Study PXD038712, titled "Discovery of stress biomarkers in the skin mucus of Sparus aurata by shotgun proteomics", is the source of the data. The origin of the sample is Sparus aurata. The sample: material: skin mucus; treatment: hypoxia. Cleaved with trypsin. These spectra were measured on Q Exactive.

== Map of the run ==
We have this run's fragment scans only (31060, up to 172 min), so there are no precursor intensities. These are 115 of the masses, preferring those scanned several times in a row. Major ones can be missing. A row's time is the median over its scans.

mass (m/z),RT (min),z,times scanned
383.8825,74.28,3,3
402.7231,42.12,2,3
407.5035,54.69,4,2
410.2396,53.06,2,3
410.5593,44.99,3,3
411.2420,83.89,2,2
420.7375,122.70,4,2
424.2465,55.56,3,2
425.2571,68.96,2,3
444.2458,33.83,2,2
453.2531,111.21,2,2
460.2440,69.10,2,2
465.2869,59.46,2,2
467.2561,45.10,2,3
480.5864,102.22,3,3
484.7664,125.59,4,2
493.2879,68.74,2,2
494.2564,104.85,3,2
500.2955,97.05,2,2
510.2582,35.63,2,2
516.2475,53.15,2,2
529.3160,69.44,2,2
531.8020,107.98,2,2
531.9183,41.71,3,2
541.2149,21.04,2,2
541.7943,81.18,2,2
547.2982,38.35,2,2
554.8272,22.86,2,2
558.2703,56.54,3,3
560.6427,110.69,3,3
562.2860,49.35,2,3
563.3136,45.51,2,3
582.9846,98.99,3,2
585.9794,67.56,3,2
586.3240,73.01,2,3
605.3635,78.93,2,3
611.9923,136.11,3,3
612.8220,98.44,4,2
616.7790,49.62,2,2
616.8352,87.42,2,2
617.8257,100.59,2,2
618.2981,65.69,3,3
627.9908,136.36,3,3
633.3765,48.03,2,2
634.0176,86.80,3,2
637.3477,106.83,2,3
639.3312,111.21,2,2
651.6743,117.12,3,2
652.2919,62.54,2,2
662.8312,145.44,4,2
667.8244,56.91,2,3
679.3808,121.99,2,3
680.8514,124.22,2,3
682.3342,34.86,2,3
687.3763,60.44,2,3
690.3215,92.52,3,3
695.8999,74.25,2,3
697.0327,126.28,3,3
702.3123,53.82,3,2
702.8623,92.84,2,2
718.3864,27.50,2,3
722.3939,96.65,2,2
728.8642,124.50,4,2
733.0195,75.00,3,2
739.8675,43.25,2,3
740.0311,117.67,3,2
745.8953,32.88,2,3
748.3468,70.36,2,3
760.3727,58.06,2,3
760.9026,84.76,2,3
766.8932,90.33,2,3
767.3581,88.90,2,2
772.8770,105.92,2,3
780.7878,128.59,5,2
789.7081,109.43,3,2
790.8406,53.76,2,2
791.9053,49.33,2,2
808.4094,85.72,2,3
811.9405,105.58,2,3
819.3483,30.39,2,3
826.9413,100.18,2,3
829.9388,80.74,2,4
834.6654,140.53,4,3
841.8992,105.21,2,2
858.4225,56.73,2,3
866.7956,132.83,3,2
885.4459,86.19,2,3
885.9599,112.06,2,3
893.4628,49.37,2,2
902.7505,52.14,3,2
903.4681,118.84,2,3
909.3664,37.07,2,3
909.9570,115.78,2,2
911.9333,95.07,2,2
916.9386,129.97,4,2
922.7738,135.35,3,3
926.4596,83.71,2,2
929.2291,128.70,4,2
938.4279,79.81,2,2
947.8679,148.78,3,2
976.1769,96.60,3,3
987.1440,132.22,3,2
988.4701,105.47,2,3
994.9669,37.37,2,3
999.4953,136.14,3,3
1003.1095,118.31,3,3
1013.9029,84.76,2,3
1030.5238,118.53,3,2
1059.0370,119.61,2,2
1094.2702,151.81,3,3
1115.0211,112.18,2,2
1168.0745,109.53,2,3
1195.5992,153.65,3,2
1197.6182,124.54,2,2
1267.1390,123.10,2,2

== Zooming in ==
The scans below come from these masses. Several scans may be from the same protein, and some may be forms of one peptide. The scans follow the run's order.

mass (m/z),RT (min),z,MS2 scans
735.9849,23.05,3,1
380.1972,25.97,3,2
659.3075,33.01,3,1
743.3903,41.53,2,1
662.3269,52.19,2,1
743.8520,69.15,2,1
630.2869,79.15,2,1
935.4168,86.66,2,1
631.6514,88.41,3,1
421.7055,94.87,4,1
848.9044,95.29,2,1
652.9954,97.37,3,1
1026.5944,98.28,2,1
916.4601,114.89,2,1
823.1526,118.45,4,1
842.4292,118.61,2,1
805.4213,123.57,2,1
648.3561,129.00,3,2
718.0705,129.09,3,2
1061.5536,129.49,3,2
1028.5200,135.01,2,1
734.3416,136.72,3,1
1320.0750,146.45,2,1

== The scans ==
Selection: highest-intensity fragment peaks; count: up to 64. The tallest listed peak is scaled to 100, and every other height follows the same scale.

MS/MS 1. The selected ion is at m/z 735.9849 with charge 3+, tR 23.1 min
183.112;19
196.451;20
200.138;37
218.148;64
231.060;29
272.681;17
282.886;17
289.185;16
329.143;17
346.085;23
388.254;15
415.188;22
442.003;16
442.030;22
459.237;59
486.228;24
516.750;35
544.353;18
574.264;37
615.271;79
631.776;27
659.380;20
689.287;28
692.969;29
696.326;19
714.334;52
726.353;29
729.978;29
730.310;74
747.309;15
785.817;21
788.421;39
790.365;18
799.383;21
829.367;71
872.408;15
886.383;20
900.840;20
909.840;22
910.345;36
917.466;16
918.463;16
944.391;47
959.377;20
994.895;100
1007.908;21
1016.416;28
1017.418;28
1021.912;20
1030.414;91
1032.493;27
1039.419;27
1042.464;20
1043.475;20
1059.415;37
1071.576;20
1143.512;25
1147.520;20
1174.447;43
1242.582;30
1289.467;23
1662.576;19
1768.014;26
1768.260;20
Fragment ions:
y2 +AK	218.148
y3 +A	289.185
y4 +V	388.254
y5 +R	544.353
y5++	272.681
y6 +D	659.380
y7 +E	788.421
y8 +E	917.466
y8++	459.237
y9 +D	1032.493
y9++	516.750
y10 +D	1147.520
y10++	574.264
y11++ +D	631.776
y12++ +D	689.287
y18+++	692.969
b3 +ERE	415.188
b4 +A	486.228
b5 +E	615.271
b6 +V	714.334
b7 +D	829.367
b8 +D	944.391
b9 +D	1059.415
b10 +D	1174.447
b11 +D	1289.467
b14 +EED	1662.576
b15++ +R	909.840
b16++ +V	959.377
b17++ +A	994.895
b18++ +A	1030.414
y2-H2O	200.138
b6-H2O	696.326
b15-H2O++	900.840
b18-NH3++	1021.912
precursor-H2O+++	729.978
precursor-NH3+++	730.310
int DD	231.060
int DDD	346.085
b15++ M+1	910.345
y8 M+1	918.463
Likeliest peptide: EREAEVDDDDDEEDRVAAK
Probability: 98%
From: Ubiquitin carboxyl-terminal hydrolase 39 (USP39, A0A671UVL9)

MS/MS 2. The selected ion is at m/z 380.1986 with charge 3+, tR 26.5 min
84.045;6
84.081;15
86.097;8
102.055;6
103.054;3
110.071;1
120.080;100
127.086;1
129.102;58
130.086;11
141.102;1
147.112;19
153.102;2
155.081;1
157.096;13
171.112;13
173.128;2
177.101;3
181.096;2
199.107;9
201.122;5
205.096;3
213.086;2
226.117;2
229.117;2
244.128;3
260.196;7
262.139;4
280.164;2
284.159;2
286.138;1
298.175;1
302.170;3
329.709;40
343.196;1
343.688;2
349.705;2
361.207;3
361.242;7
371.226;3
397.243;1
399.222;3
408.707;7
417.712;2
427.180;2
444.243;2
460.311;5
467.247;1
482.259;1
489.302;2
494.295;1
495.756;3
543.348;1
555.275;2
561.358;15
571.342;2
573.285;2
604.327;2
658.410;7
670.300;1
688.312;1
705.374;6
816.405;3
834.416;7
Fragment ions:
y1 +K	147.112
y2 +D	262.139
y3 +V	361.207
y4 +K	489.302
y5 +D	604.327
y6 +T	705.374
y7 +E	834.416
y7++	417.712
y8++ +V	467.247
y9++ +G	495.756
b2 +FG	205.096
y1-H2O	129.102
y1-NH3	130.086
y2-H2O	244.128
y3-H2O	343.196
y7-H2O	816.405
y7-H2O++	408.707
a2	177.101
int GVE	286.138
int TDKV	444.243
imm E-H2O	84.045
imm K-NH3	84.081
imm E	102.055
imm F	120.080
Likeliest peptide: FGVETDKVDK selected as M+1
Probability: 99%
From: Cortactin (CTTN, A0A671XRS5)

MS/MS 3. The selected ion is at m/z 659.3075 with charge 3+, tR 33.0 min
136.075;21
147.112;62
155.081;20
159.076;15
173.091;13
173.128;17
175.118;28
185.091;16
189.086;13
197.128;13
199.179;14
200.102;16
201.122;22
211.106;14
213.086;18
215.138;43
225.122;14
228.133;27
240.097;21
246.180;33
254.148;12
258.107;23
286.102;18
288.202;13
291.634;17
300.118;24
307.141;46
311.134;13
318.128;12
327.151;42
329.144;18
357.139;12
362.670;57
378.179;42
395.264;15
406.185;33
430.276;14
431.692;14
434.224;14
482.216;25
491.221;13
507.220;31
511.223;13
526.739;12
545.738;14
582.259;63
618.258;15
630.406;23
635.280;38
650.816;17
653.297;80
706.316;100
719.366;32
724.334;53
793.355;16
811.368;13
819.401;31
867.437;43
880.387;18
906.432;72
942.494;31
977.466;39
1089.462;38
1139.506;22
Fragment ions:
y1 +K	147.112
y2 +C[+57.0215]	307.141
y3 +A	378.179
y4 +E	507.220
y5 +Q	635.280
y6 +A	706.316
y7 +L	819.401
y8 +S	906.432
y9 +A	977.466
b5	511.223
b6 +A	582.259
b6++	291.634
b7 +A	653.297
b7++	327.151
b8 +A	724.334
b8++	362.670
b9 +S	811.368
b9++	406.185
b9-H2O	793.355
b10-H2O	880.387
b11-H2O++	491.221
b12-H2O++	526.739
b13-H2O	1139.506
int TA-H2O	155.081
int SA	159.076
int TA	173.091
int SL-CO	173.128
int ST	189.086
int AQ	200.102
int SL	201.122
int QE-H2O	240.097
int QE	258.107
int AQE-H2O	311.134
int AQE	329.144
Likeliest peptide: HTNSAAAASSTASLAQEAC[+57.0215]K
Probability: 99%
From: calcium/calmodulin-dependent protein kinase (camk2g, A0A671WWU9)

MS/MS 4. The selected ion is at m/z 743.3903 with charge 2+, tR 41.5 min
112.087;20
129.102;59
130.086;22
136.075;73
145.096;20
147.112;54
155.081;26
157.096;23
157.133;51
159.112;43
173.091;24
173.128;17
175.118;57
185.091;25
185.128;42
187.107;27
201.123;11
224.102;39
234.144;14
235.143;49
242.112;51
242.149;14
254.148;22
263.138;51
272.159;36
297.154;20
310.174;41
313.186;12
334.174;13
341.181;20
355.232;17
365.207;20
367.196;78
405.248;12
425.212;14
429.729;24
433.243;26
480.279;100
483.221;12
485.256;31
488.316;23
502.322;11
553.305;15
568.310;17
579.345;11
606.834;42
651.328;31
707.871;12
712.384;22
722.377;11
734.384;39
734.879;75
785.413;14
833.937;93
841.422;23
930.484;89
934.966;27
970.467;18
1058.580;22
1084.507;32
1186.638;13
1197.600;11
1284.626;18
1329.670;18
Fragment ions:
y1 +R	175.118
y6++	365.207
y7++ +E	429.729
y11++	651.328
y12++ +L	707.871
b2 +AL	185.128
b3 +S	272.159
y4-NH3	485.256
y6-NH3	712.384
y7-NH3	841.422
y8-NH3	970.467
y9-NH3	1084.507
y10-NH3	1197.600
y11-NH3	1284.626
b3-H2O	254.148
a2	157.133
precursor-H2O++	734.384
precursor-NH3++	734.879
imm R-NH3	112.087
Likeliest peptide: ALSLNEENLGNRR
Probability: 99%
From: Eukaryotic translation initiation factor 4B (EIF4B, A0A671XHA2)

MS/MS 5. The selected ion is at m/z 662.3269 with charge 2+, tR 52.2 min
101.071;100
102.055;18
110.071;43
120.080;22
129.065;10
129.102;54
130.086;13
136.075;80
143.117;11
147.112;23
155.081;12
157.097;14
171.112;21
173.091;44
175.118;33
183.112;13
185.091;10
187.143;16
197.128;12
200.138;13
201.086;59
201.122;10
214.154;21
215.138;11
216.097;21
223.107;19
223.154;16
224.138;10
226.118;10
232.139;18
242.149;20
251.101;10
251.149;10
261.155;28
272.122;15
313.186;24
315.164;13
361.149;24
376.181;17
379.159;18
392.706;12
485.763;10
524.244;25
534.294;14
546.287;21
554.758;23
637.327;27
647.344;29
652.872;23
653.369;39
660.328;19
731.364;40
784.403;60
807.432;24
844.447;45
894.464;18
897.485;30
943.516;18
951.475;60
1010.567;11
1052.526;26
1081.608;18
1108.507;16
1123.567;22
Fragment ions:
y1 +R	175.118
y2 +G	232.139
y4 +YE	524.244
y5 +I	637.327
y7 +GL	807.432
y8 +S	894.464
y10 +TG	1052.526
y11 +A	1123.567
b2 +AE	201.086
b3 +A	272.122
a2	173.091
int GSGL	315.164
imm E	102.055
imm Y	136.075
Likeliest peptide: AEATGSGLIYEGR
Probability: 90%
From: Echotoxin-2-like (LOC115571285, A0A671XIL3)
Apparently also in the isolation window: YSQVLANGLDNK (2+), giving y1 147.112, b2 251.101, y2 261.155, y3 376.181, b3 379.159, y5 546.287, y6 660.328, y7 731.364, y8 844.447, y9 943.516

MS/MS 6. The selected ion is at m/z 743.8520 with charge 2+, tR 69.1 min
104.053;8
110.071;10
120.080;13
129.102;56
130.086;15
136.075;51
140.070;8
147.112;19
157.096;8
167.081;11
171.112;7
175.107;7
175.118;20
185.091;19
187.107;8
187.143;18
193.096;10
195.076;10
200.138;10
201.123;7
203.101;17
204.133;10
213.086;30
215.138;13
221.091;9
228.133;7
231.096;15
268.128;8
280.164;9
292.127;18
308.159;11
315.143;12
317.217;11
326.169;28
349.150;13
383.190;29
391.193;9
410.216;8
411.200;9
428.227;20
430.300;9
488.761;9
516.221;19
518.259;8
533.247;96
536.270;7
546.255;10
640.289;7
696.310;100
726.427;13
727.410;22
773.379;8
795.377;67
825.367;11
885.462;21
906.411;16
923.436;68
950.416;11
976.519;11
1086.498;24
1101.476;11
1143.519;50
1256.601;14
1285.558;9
Fragment ions:
y1 +R	175.118
y4 +PTC[+57.0215]	533.247
y5 +Y	696.310
y6 +V	795.377
y7 +Q	923.436
y8 +Y	1086.498
y9 +G	1143.519
y10 +L	1256.601
b2 +ET	231.096
y4-NH3	516.221
y7-NH3	906.411
b2-H2O	213.086
b3-H2O	326.169
b4-H2O	383.190
b5-H2O	546.255
b7-H2O	773.379
a2	203.101
int LG	171.112
int TL-CO	187.143
int GY-CO	193.096
int QV-CO	200.138
int TL	215.138
int GY	221.091
int QV	228.133
int YQ	292.127
int GYQ	349.150
int YQV	391.193
imm Y	136.075
Likeliest peptide: ETLGYQVYPTC[+57.0215]R
Probability: 99%
From: Nardilysin b (N-arginine dibasic convertase) (NRDC, A0A671VPY5)

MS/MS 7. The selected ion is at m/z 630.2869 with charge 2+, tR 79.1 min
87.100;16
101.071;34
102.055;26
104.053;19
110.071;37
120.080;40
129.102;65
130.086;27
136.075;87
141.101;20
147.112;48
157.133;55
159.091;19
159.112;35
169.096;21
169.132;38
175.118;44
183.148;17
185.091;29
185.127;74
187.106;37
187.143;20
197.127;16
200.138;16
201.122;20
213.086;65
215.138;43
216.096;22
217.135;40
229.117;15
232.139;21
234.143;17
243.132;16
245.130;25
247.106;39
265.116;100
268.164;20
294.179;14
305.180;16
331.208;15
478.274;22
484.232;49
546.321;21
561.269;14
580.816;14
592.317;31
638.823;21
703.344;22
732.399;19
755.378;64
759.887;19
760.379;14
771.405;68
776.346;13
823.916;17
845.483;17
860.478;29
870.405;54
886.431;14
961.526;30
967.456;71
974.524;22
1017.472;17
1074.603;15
Fragment ions:
y1 +R	175.118
y2 +G	232.139
y3 +V	331.208
y4 +F	478.274
y5 +N	592.317
y6 +Y	755.378
y7 +D	870.405
y8 +P	967.456
y8++	484.232
a1	102.055
a2	265.116
imm F	120.080
imm Y	136.075
Likeliest peptide: EYPDYNFVGR
Probability: 99%
From: QKI, KH domain containing, RNA binding a (LOC115565784, A0A671VB44)

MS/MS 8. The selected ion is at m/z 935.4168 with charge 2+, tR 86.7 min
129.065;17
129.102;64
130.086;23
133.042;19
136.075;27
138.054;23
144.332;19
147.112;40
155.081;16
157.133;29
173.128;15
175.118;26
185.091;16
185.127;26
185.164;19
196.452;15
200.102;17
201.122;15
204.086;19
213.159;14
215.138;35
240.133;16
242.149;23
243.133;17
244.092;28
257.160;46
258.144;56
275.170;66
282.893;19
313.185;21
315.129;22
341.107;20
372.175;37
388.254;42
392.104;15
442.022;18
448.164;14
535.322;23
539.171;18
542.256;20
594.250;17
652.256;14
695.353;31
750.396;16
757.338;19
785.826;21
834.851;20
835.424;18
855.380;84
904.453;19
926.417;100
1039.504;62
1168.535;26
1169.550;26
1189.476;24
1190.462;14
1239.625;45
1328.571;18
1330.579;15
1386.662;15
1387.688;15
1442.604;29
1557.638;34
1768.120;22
Fragment ions:
y1 +K	147.112
y2 +Q	275.170
y3 +I	388.254
y4 +F	535.322
y5 +C[+57.0215]	695.353
y6 +C[+57.0215]	855.380
y7 +A	926.417
y8 +L	1039.504
y9 +E	1168.535
y10 +C[+57.0215]	1328.571
y11 +N	1442.604
y12 +D	1557.638
b2 +IA	185.127
b3 +Q	313.185
b5 +DN	542.256
y1-H2O	129.102
y1-NH3	130.086
y2-H2O	257.160
y2-NH3	258.144
a2	157.133
int AQ	200.102
int EL-CO	215.138
int IQ	242.149
int EL	243.133
int QD	244.092
int AQD	315.129
int AC[+57.0215]C[+57.0215]	392.104
int AC[+57.0215]C[+57.0215]F	539.171
imm C(cam)	133.042
Likeliest peptide: IAQDNC[+57.0215]ELAC[+57.0215]C[+57.0215]FIQK
Probability: 99%
From: CCR4-NOT transcription complex subunit 1 (CNOT1, A0A671VCP4)

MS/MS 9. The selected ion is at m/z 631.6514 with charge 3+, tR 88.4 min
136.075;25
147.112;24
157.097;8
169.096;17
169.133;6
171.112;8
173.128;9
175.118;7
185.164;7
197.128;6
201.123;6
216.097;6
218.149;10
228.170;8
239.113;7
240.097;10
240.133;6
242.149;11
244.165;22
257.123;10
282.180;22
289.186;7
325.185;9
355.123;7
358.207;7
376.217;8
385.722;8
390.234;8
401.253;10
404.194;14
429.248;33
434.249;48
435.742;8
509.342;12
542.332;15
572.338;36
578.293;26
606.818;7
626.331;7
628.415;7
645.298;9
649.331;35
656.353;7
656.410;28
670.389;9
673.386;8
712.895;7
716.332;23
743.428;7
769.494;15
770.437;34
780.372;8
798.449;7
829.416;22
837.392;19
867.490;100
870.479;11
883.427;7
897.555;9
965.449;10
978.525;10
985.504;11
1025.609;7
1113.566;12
Fragment ions:
y1 +K	147.112
y2 +A	218.149
y3 +A	289.186
y4 +T	390.234
y6 +GM	578.293
y7 +A	649.331
y8 +M	780.372
y9 +G	837.392
y11 +GA	965.449
b6	645.298
b7 +A	716.332
b8 +I	829.416
b10 +VG	985.504
b12 +AG	1113.566
y2-NH3	201.123
imm Y	136.075
Likeliest peptide: GTSYHVAIVGAGMAGMTAAK
Probability: 99%
From: Amine oxidase (LOC115589981, A0A671U7Z9)

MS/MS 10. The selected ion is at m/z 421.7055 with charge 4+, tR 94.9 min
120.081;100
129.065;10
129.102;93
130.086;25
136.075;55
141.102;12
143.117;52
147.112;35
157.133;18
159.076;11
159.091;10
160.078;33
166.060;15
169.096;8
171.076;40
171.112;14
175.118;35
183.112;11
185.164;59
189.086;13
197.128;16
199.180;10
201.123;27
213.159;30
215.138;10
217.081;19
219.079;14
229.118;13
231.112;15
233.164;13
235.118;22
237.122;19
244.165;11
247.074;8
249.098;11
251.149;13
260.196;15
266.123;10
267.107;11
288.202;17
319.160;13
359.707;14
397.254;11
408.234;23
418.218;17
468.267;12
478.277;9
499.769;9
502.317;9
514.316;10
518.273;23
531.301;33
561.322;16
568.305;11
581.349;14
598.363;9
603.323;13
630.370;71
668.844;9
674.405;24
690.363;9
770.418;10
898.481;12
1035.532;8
Fragment ions:
y1 +K	147.112
y2 +L	260.196
y3 +H	397.254
y6 +MIE	770.418
y7 +Q	898.481
y8 +H	1035.532
y8++	518.273
y10++ +AV	603.323
y11++ +M	668.844
y1-H2O	129.102
y1-NH3	130.086
Likeliest peptide: MTDMAVHQMIEHLK
Probability: 90%
From: Serpin peptidase inhibitor, clade G (C1 inhibitor), member 1 (serping1, A0A671X2S7)

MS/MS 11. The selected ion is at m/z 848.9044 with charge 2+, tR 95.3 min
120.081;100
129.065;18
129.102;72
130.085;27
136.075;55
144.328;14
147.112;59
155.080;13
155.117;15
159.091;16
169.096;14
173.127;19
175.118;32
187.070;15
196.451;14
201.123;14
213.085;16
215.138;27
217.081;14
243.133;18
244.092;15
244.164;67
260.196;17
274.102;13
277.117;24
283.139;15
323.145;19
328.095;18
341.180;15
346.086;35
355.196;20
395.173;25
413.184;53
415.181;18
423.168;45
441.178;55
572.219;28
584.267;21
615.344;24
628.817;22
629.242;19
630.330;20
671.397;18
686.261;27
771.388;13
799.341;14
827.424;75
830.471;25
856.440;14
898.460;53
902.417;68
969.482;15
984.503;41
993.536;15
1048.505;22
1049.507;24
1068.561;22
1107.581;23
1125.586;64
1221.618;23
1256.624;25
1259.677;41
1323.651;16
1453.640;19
Fragment ions:
y1 +K	147.112
y2 +P	244.164
y5 +KDQ	615.344
y7 +PD	827.424
y8 +A	898.460
y10 +GL	1068.561
y11 +G	1125.586
y12 +M	1256.624
y12++	628.817
b3 +C[+39.9949]PS	328.095
b4 +I	441.178
b5 +M	572.219
b6 +G	629.242
b7 +G	686.261
b8 +L	799.341
b14	1453.640
y1-H2O	129.102
y1-NH3	130.085
y3-NH3	355.196
y9-H2O	993.536
y11-H2O	1107.581
b4-H2O	423.168
a4	413.184
int PDK	341.180
int PDKDQ	584.267
Likeliest peptide: C[+39.9949]PSIMGGLAPDKDQPK
Probability: 70%
From: CCR4-NOT transcription complex subunit 1 (CNOT1, A0A671VCP4), if the peptide is right

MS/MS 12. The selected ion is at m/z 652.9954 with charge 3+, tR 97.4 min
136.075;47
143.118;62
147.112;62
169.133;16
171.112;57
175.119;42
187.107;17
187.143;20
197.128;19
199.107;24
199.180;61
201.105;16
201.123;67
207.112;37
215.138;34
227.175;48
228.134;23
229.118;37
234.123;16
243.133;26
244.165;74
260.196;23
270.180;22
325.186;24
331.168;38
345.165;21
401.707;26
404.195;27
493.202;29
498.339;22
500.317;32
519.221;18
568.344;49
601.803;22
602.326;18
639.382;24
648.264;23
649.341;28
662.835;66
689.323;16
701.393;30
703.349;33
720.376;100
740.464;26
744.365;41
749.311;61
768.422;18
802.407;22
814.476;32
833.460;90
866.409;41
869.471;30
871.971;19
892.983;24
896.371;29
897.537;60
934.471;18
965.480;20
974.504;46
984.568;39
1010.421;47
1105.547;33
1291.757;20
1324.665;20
Fragment ions:
y1 +K	147.112
y2 +P	244.165
y3 +C[+57.0215]	404.195
y4 +D	519.221
y5 +E	648.264
y6 +T	749.311
y7 +F	896.371
y8 +N	1010.421
b2 +VQ	228.134
b7	649.341
b8 +A	720.376
b9 +L	833.460
b8-NH3	703.349
Likeliest peptide: VQAHAAAALINFTEDC[+57.0215]PK selected as M+1
Probability: 90%
Apparently also in the isolation window: VAPEEHPVLLTEAPLNPK (3+), giving b2 171.112, y5 568.344, y6 639.382, y7 768.422, y8 869.471, y12 1291.757

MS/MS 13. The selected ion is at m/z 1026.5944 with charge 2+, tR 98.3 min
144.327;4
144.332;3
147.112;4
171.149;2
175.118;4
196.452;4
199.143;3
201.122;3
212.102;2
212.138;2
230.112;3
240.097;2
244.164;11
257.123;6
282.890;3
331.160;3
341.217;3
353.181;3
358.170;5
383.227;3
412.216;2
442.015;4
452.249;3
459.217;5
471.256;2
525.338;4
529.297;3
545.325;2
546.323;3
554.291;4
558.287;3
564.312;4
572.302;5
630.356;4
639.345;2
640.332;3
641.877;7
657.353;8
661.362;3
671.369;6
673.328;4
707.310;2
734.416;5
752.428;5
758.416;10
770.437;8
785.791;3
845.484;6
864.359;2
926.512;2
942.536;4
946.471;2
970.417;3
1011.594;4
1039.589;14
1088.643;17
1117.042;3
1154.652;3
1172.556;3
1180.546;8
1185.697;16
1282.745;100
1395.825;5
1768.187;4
Fragment ions:
y1 +K	147.112
y2 +P	244.164
y5 +PAI	525.338
y10	1088.643
y11 +P	1185.697
y12 +P	1282.745
y12++	641.877
y13 +L	1395.825
b2 +VV	199.143
b5 +TTQ	529.297
b6 +Q	657.353
b7 +L	770.437
b4-H2O	383.227
b6-H2O	639.345
b6-NH3	640.332
b7-H2O	752.428
a2	171.149
int VT	201.122
int TQ-H2O	212.102
int TQ	230.112
int QQ	257.123
int TTQ	331.160
int TQQ	358.170
int TTQQ	459.217
int TQQL	471.256
int PPQLQ	564.312
int PPPPQL	630.356
int PPPQLQ	661.362
Likeliest peptide: VVTTQQLPPPPQLQPAIPK
Probability: 99%
From: Desmoglein-2-like (LOC115592030, A0A671UTH7)

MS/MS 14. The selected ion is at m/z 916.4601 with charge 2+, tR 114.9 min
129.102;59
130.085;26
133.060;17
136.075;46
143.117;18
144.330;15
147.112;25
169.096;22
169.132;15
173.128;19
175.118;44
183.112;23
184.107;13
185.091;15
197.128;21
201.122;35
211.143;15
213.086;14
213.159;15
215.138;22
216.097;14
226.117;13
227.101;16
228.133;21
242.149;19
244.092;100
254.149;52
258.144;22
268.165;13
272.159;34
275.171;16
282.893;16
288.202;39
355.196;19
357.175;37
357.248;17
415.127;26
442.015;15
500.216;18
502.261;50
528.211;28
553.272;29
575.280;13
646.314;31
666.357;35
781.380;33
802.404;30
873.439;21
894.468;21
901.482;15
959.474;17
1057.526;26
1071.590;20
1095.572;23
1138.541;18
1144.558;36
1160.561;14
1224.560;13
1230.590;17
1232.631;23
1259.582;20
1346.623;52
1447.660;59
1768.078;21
Fragment ions:
y1 +R	175.118
y4 +SQY	553.272
y5 +I	666.357
y6 +D	781.380
y7 +I	894.468
y8 +Y	1057.526
y9 +S	1144.558
y10 +D	1259.582
y11 +S	1346.623
y12 +T	1447.660
b2 +LS	201.122
b3 +A	272.159
b2-H2O	183.112
b3-H2O	254.149
a2	173.128
imm Y	136.075
Likeliest peptide: LSALTSDSYIDISQYR
Probability: 99%
From: Nuclear cap-binding protein subunit 2 (NCBP2, A0A671YRP7)

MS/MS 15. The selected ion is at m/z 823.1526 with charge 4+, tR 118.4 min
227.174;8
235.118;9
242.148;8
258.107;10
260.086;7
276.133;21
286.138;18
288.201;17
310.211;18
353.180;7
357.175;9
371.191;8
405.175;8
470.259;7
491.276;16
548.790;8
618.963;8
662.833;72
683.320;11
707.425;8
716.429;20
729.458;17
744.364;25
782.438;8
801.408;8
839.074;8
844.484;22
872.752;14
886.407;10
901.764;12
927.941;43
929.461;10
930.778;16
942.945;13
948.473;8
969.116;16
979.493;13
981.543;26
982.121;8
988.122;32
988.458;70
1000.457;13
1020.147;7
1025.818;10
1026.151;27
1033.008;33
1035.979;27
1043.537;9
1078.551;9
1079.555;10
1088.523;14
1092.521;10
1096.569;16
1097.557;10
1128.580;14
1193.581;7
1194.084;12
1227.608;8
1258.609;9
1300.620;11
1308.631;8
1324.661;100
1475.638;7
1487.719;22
Fragment ions:
y2 +LR	288.201
y6	729.458
y7 +D	844.484
y8 +H	981.543
y8++	491.276
y9 +D	1096.569
y9++	548.790
y10 +M	1227.608
y11 +P	1324.661
y11++	662.833
y12 +Y	1487.719
y12++	744.364
y15++ +EQL	929.461
y18++ +AKV	1078.551
y20++ +DD	1193.581
y21+++ +E	839.074
y22++ +T	1308.631
y22+++	872.752
y23+++ +S	901.764
y24+++ +S	930.778
y25+++ +D	969.116
y26+++ +G	988.122
y27+++ +L	1025.818
b3-H2O	310.211
b9-H2O	886.407
int II	227.174
int QL	242.148
int EQ	258.107
int GDS	260.086
int LGD	286.138
int EQL-H2O	353.180
int VEQ	357.175
int EQL	371.191
int VEQL	470.259
y26+++ M+1	988.458
y27+++ M+1	1026.151
y20++ M+1	1194.084
Likeliest peptide: LTLGDSSTEDDAKVEQLYPMDHDQSIILR
Probability: 99%
From: Serpin peptidase inhibitor, clade G (C1 inhibitor), member 1 (serping1, A0A671X2S7)

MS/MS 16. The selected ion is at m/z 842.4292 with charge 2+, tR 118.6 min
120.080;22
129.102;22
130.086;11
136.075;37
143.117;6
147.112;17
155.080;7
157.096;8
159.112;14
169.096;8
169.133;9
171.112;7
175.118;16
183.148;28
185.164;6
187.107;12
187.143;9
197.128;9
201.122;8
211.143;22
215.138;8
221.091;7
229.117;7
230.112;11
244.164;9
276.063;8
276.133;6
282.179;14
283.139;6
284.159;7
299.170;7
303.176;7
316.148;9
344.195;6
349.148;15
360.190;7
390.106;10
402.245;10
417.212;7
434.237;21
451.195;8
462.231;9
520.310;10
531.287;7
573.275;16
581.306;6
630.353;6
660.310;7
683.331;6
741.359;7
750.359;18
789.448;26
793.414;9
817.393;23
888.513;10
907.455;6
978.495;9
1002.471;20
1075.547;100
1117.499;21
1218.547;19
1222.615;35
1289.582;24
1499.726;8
Fragment ions:
y2 +RQ	303.176
y3 +V	402.245
y4 +E	531.287
y5 +V	630.353
y6 +Y	793.414
y7 +N	907.455
y8 +A	978.495
y9 +P	1075.547
y10 +F	1222.615
b4	349.148
b5 +L	462.231
a5	434.237
int PAN	283.139
imm F	120.080
imm Y	136.075
Likeliest peptide: GAYGLFPANYVEVRQ
Probability: 99%
From: Cortactin (CTTN, A0A671XRS5)

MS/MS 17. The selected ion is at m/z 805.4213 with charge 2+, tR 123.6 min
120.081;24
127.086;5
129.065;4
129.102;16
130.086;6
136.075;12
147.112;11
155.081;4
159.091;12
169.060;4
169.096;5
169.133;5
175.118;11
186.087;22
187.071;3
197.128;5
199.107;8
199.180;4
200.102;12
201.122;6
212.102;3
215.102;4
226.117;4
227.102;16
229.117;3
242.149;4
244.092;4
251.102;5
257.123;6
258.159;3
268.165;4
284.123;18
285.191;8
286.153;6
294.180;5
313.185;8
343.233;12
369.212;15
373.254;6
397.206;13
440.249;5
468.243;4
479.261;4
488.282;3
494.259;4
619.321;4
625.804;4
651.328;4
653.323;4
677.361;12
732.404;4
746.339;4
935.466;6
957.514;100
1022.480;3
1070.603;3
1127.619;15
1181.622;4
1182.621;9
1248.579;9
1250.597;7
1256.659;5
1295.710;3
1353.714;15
Fragment ions:
y1 +R	175.118
y3 +VV	373.254
y4 +D	488.282
y5 +M	619.321
y6 +L	732.404
y8 +PQ	957.514
y8++	479.261
y9 +L	1070.603
y10 +G	1127.619
y11 +E	1256.659
y12 +P	1353.714
y12++	677.361
b2 +AN	186.087
b3 +A	257.123
b7	653.323
b2-NH3	169.060
int GLP	268.165
int PEG	284.123
int PEGL	397.206
int PEGLP	494.259
Likeliest peptide: ANAPEGLPQLMDVVR
Probability: 99%
From: CCR4-NOT transcription complex subunit 1 (CNOT1, A0A671VCP4)
Apparently also in the isolation window: AGALLGMSTSYIVPVK (2+), giving b2 129.065, y1 147.112, b3 200.102, b4 313.185, y3 343.233, y11 1181.622

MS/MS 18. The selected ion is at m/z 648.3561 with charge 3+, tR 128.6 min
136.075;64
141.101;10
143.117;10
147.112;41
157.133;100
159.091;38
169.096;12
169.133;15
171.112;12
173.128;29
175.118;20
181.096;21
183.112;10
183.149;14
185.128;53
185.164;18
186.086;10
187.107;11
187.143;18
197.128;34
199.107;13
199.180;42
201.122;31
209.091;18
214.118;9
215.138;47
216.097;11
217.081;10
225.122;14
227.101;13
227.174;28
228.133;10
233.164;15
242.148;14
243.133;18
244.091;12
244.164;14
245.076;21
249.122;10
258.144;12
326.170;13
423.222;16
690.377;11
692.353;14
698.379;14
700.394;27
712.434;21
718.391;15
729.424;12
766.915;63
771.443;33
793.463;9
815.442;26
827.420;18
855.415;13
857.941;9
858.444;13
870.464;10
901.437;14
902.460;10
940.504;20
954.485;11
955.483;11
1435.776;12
Fragment ions:
y1 +K	147.112
y6	698.379
y7 +E	827.420
y8 +I	940.504
y13	1435.776
y13++	718.391
y14++ +P	766.915
y15++ +P	815.442
b2 +AI	185.128
b7-H2O	700.394
a2	157.133
int PLD	326.170
int PPLD	423.222
Likeliest peptide: AIEPPPLDAVIEAEHTLK
Probability: 90%
From: RNA helicase (DHX9, A0A671U4Q9)

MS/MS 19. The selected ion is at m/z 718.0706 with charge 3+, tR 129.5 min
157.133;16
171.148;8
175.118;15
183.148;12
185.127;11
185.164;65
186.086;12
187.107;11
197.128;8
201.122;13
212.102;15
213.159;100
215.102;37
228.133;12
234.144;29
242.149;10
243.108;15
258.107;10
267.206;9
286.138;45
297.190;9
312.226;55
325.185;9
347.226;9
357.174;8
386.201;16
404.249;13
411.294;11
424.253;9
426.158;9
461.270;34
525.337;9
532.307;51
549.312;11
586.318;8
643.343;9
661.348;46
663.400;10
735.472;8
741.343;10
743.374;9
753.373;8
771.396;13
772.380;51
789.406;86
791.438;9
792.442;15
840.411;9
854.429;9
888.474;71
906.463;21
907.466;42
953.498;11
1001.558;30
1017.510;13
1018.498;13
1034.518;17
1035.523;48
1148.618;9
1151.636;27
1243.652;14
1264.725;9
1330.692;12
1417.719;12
Fragment ions:
y2 +SK	234.144
y3 +L	347.226
y4 +G	404.249
y5 +G	461.270
y6 +A	532.307
y7 +E	661.348
y8 +Q	789.406
y9 +V	888.474
y10 +L	1001.558
y13 +GGQ	1243.652
y14 +S	1330.692
y15 +S	1417.719
b2 +VL	213.159
b3 +V	312.226
b4 +V	411.294
b6 +GG	525.337
b8 +PL	735.472
b13	1151.636
b14 +L	1264.725
y7-H2O	643.343
y8-H2O	771.396
y8-NH3	772.380
y8-H2O++	386.201
a2	185.164
int GQ	186.086
int LS	201.122
int GGP	212.102
int VQ	228.133
int QL	242.149
int GGQ	243.108
int QE	258.107
int GGPL	325.185
int VQE	357.174
Likeliest peptide: VLVVGGPLSSGGQLVQEAGGLSK
Probability: 99%
From: Desmoglein-2-like (LOC115592030, A0A671UTH7)

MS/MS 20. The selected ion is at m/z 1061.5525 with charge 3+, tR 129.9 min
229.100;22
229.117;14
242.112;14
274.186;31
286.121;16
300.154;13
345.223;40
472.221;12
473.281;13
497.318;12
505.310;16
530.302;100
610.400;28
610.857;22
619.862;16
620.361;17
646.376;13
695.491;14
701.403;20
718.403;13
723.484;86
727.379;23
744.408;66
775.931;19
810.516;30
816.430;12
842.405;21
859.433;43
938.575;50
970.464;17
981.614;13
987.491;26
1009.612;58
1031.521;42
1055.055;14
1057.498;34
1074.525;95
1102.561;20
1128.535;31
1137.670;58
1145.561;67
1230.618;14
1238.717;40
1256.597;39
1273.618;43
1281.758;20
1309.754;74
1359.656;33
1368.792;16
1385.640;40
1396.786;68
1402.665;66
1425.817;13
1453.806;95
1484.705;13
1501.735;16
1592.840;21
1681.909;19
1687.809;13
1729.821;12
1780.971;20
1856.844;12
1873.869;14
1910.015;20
Fragment ions: no assignments
Likeliest peptide: unknown

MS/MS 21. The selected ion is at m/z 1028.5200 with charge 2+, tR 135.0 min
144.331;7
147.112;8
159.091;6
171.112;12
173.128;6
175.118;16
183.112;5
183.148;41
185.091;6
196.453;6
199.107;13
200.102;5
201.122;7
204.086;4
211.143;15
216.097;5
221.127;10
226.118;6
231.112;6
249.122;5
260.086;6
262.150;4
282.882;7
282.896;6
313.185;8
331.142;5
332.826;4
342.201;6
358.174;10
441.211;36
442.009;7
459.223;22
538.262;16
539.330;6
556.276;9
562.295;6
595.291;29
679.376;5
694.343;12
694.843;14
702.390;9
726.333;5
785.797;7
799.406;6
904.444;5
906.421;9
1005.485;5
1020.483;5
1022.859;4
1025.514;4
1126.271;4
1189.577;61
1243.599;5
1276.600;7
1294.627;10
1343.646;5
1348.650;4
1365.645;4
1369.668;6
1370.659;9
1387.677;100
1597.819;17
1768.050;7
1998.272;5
Fragment ions:
y1 +R	175.118
y2 +S	262.150
y5 +NSV	562.295
y8 +NTE	906.421
y9 +V	1005.485
y11 +PS	1189.577
y11++	595.291
y13 +PT	1387.677
y13++	694.343
y15 +PL	1597.819
y15++	799.406
b3 +[-17.0265]-QVF	358.174
b4 +T	459.223
b5 +P	556.276
y13-H2O	1369.668
y13-NH3	1370.659
b4-H2O	441.211
b5-H2O	538.262
a2	183.112
int TP-CO	171.112
int PL-CO	183.148
int PS	185.091
int TP	199.107
int PL	211.143
int NT	216.097
int FT-CO	221.127
int FT-H2O	231.112
int FT	249.122
y13++ M+1	694.843
Likeliest peptide: [-17.0265]-QVFTPLPTPSVNTENSVSR
Probability: 99%
From: Desmoglein-2-like (LOC115592030, A0A671UTH7)

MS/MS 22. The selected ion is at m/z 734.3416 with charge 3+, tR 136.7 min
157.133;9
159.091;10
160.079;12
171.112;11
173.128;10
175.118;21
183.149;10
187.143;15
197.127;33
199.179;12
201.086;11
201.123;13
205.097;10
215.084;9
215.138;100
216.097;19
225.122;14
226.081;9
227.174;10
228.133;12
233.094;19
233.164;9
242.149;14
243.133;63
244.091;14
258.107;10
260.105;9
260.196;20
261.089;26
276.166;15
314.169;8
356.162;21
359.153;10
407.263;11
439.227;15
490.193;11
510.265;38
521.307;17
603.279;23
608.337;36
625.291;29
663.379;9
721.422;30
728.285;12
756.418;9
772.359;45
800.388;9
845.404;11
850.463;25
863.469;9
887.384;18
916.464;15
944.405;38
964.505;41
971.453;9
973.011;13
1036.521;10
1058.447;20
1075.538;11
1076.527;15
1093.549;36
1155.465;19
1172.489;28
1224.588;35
Fragment ions:
y1 +R	175.118
y2 +T	276.166
y3 +Y	439.227
y4 +A	510.265
y5 +D	625.291
y6 +F	772.359
y7 +D	887.384
y8 +G	944.405
y9 +N	1058.447
y10 +N	1172.489
b2 +MT	233.094
b4 +EQ	490.193
b5 +L	603.279
b7 +IE	845.404
y10-NH3	1155.465
b2-H2O	215.084
a2	205.097
int IEA	314.169
int TEQ	359.153
Likeliest peptide: MTEQLIEAINNGDFDAYTR
Probability: 99%
From: a variant or close relative of calcium/calmodulin-dependent protein kinase (camk2g, A0A671WWU9)
Apparently also in the isolation window: ELMENELSNFLK (2+), giving b2 243.133, y2 260.196, y3 407.263, y4 521.307, y5 608.337, y6 721.422, y7 850.463, y8 964.505, y9 1093.549, y10 1224.588

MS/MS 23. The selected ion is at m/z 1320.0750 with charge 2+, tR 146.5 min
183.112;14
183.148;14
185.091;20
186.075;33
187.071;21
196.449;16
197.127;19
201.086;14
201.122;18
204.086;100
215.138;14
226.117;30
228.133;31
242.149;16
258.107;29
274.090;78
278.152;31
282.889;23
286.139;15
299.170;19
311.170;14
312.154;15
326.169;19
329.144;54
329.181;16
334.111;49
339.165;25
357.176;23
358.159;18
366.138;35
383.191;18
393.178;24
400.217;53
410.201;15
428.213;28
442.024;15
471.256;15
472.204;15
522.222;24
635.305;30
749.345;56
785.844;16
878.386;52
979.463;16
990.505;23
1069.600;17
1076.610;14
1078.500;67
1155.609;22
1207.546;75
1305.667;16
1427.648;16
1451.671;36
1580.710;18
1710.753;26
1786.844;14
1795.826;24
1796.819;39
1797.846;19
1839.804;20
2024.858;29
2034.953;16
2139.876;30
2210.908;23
Fragment ions:
y2 +MK	278.152
y3 +D	393.178
y4 +E	522.222
y5 +L	635.305
y6 +N	749.345
y7 +E	878.386
y9 +SI	1078.500
y10 +E	1207.546
y12 +MI	1451.671
y13 +E	1580.710
y17	2024.858
y18 +D	2139.876
y19 +A	2210.908
b4	329.144
b5 +V	428.213
b5-H2O	410.201
a5	400.217
int GVA	228.133
int AEG	258.107
int EGV	286.139
int IEN-H2O	339.165
int IEN	357.176
int LED	358.159
int NLED	472.204
Likeliest peptide: AAEGVADGEEEEMIESIENLEDMK selected as M+1
Probability: 99%
From: DNA replication licensing factor MCM2 (MCM2, A0A671WCC9)

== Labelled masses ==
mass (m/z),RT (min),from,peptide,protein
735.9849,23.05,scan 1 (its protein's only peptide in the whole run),EREAEVDDDDDEEDRVAAK,USP39 (rests on one peptide)
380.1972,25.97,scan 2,FGVETDKVDK selected as M+1,CTTN
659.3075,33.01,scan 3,HTNSAAAASSTASLAQEAC[+57.0215]K,camk2g
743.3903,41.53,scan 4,ALSLNEENLGNRR,EIF4B
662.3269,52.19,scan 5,AEATGSGLIYEGR,Echotoxin-2-like (A0A671XIL3)
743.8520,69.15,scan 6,ETLGYQVYPTC[+57.0215]R,NRDC
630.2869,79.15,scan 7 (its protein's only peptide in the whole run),EYPDYNFVGR,"QKI, KH domain containing, RNA binding a (A0A671VB44) (rests on one peptide)"
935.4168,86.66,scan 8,IAQDNC[+57.0215]ELAC[+57.0215]C[+57.0215]FIQK,CNOT1
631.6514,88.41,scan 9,GTSYHVAIVGAGMAGMTAAK,Amine oxidase (A0A671U7Z9)
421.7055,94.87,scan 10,MTDMAVHQMIEHLK,serping1
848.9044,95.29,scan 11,C[+39.9949]PSIMGGLAPDKDQPK (uncertain),"CNOT1, if the peptide is right"
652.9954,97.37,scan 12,VQAHAAAALINFTEDC[+57.0215]PK selected as M+1,-
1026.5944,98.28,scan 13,VVTTQQLPPPPQLQPAIPK,Desmoglein-2-like (A0A671UTH7)
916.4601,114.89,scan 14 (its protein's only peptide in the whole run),LSALTSDSYIDISQYR,NCBP2 (rests on one peptide)
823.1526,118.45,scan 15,LTLGDSSTEDDAKVEQLYPMDHDQSIILR,serping1
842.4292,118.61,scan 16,GAYGLFPANYVEVRQ,CTTN
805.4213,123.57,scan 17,ANAPEGLPQLMDVVR,CNOT1
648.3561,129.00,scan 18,AIEPPPLDAVIEAEHTLK,DHX9
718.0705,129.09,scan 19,VLVVGGPLSSGGQLVQEAGGLSK,Desmoglein-2-like (A0A671UTH7)
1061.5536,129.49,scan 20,unknown,-
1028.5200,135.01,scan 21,[-17.0265]-QVFTPLPTPSVNTENSVSR,Desmoglein-2-like (A0A671UTH7)
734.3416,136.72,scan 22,MTEQLIEAINNGDFDAYTR,a variant or close relative of camk2g
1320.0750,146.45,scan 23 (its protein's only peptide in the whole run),AAEGVADGEEEEMIESIENLEDMK selected as M+1,MCM2 (rests on one peptide)

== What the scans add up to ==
- Scans 2 and 16: 2 peptides of Cortactin (CTTN, A0A671XRS5). These scans cover residues 210-219 and 514-528 of its 528 residues.
- Scans 3 and 22: 2 peptides of calcium/calmodulin-dependent protein kinase (camk2g, A0A671WWU9) or of its close relatives.
- Scans 8 and 17: 2 peptides of CCR4-NOT transcription complex subunit 1 (CNOT1, A0A671VCP4). These scans cover residues 1475-1489 and 1781-1795 of its 2357 residues. Scan 11 may belong here too.
- Scans 10 and 15: 2 peptides of Serpin peptidase inhibitor, clade G (C1 inhibitor), member 1 (serping1, A0A671X2S7). These scans cover residues 151-179 and 474-487 of its 598 residues.
- Scans 13, 19 and 21: 3 peptides of Desmoglein-2-like (LOC115592030, A0A671UTH7). These scans cover residues 840-877 and 1060-1082 of its 1133 residues.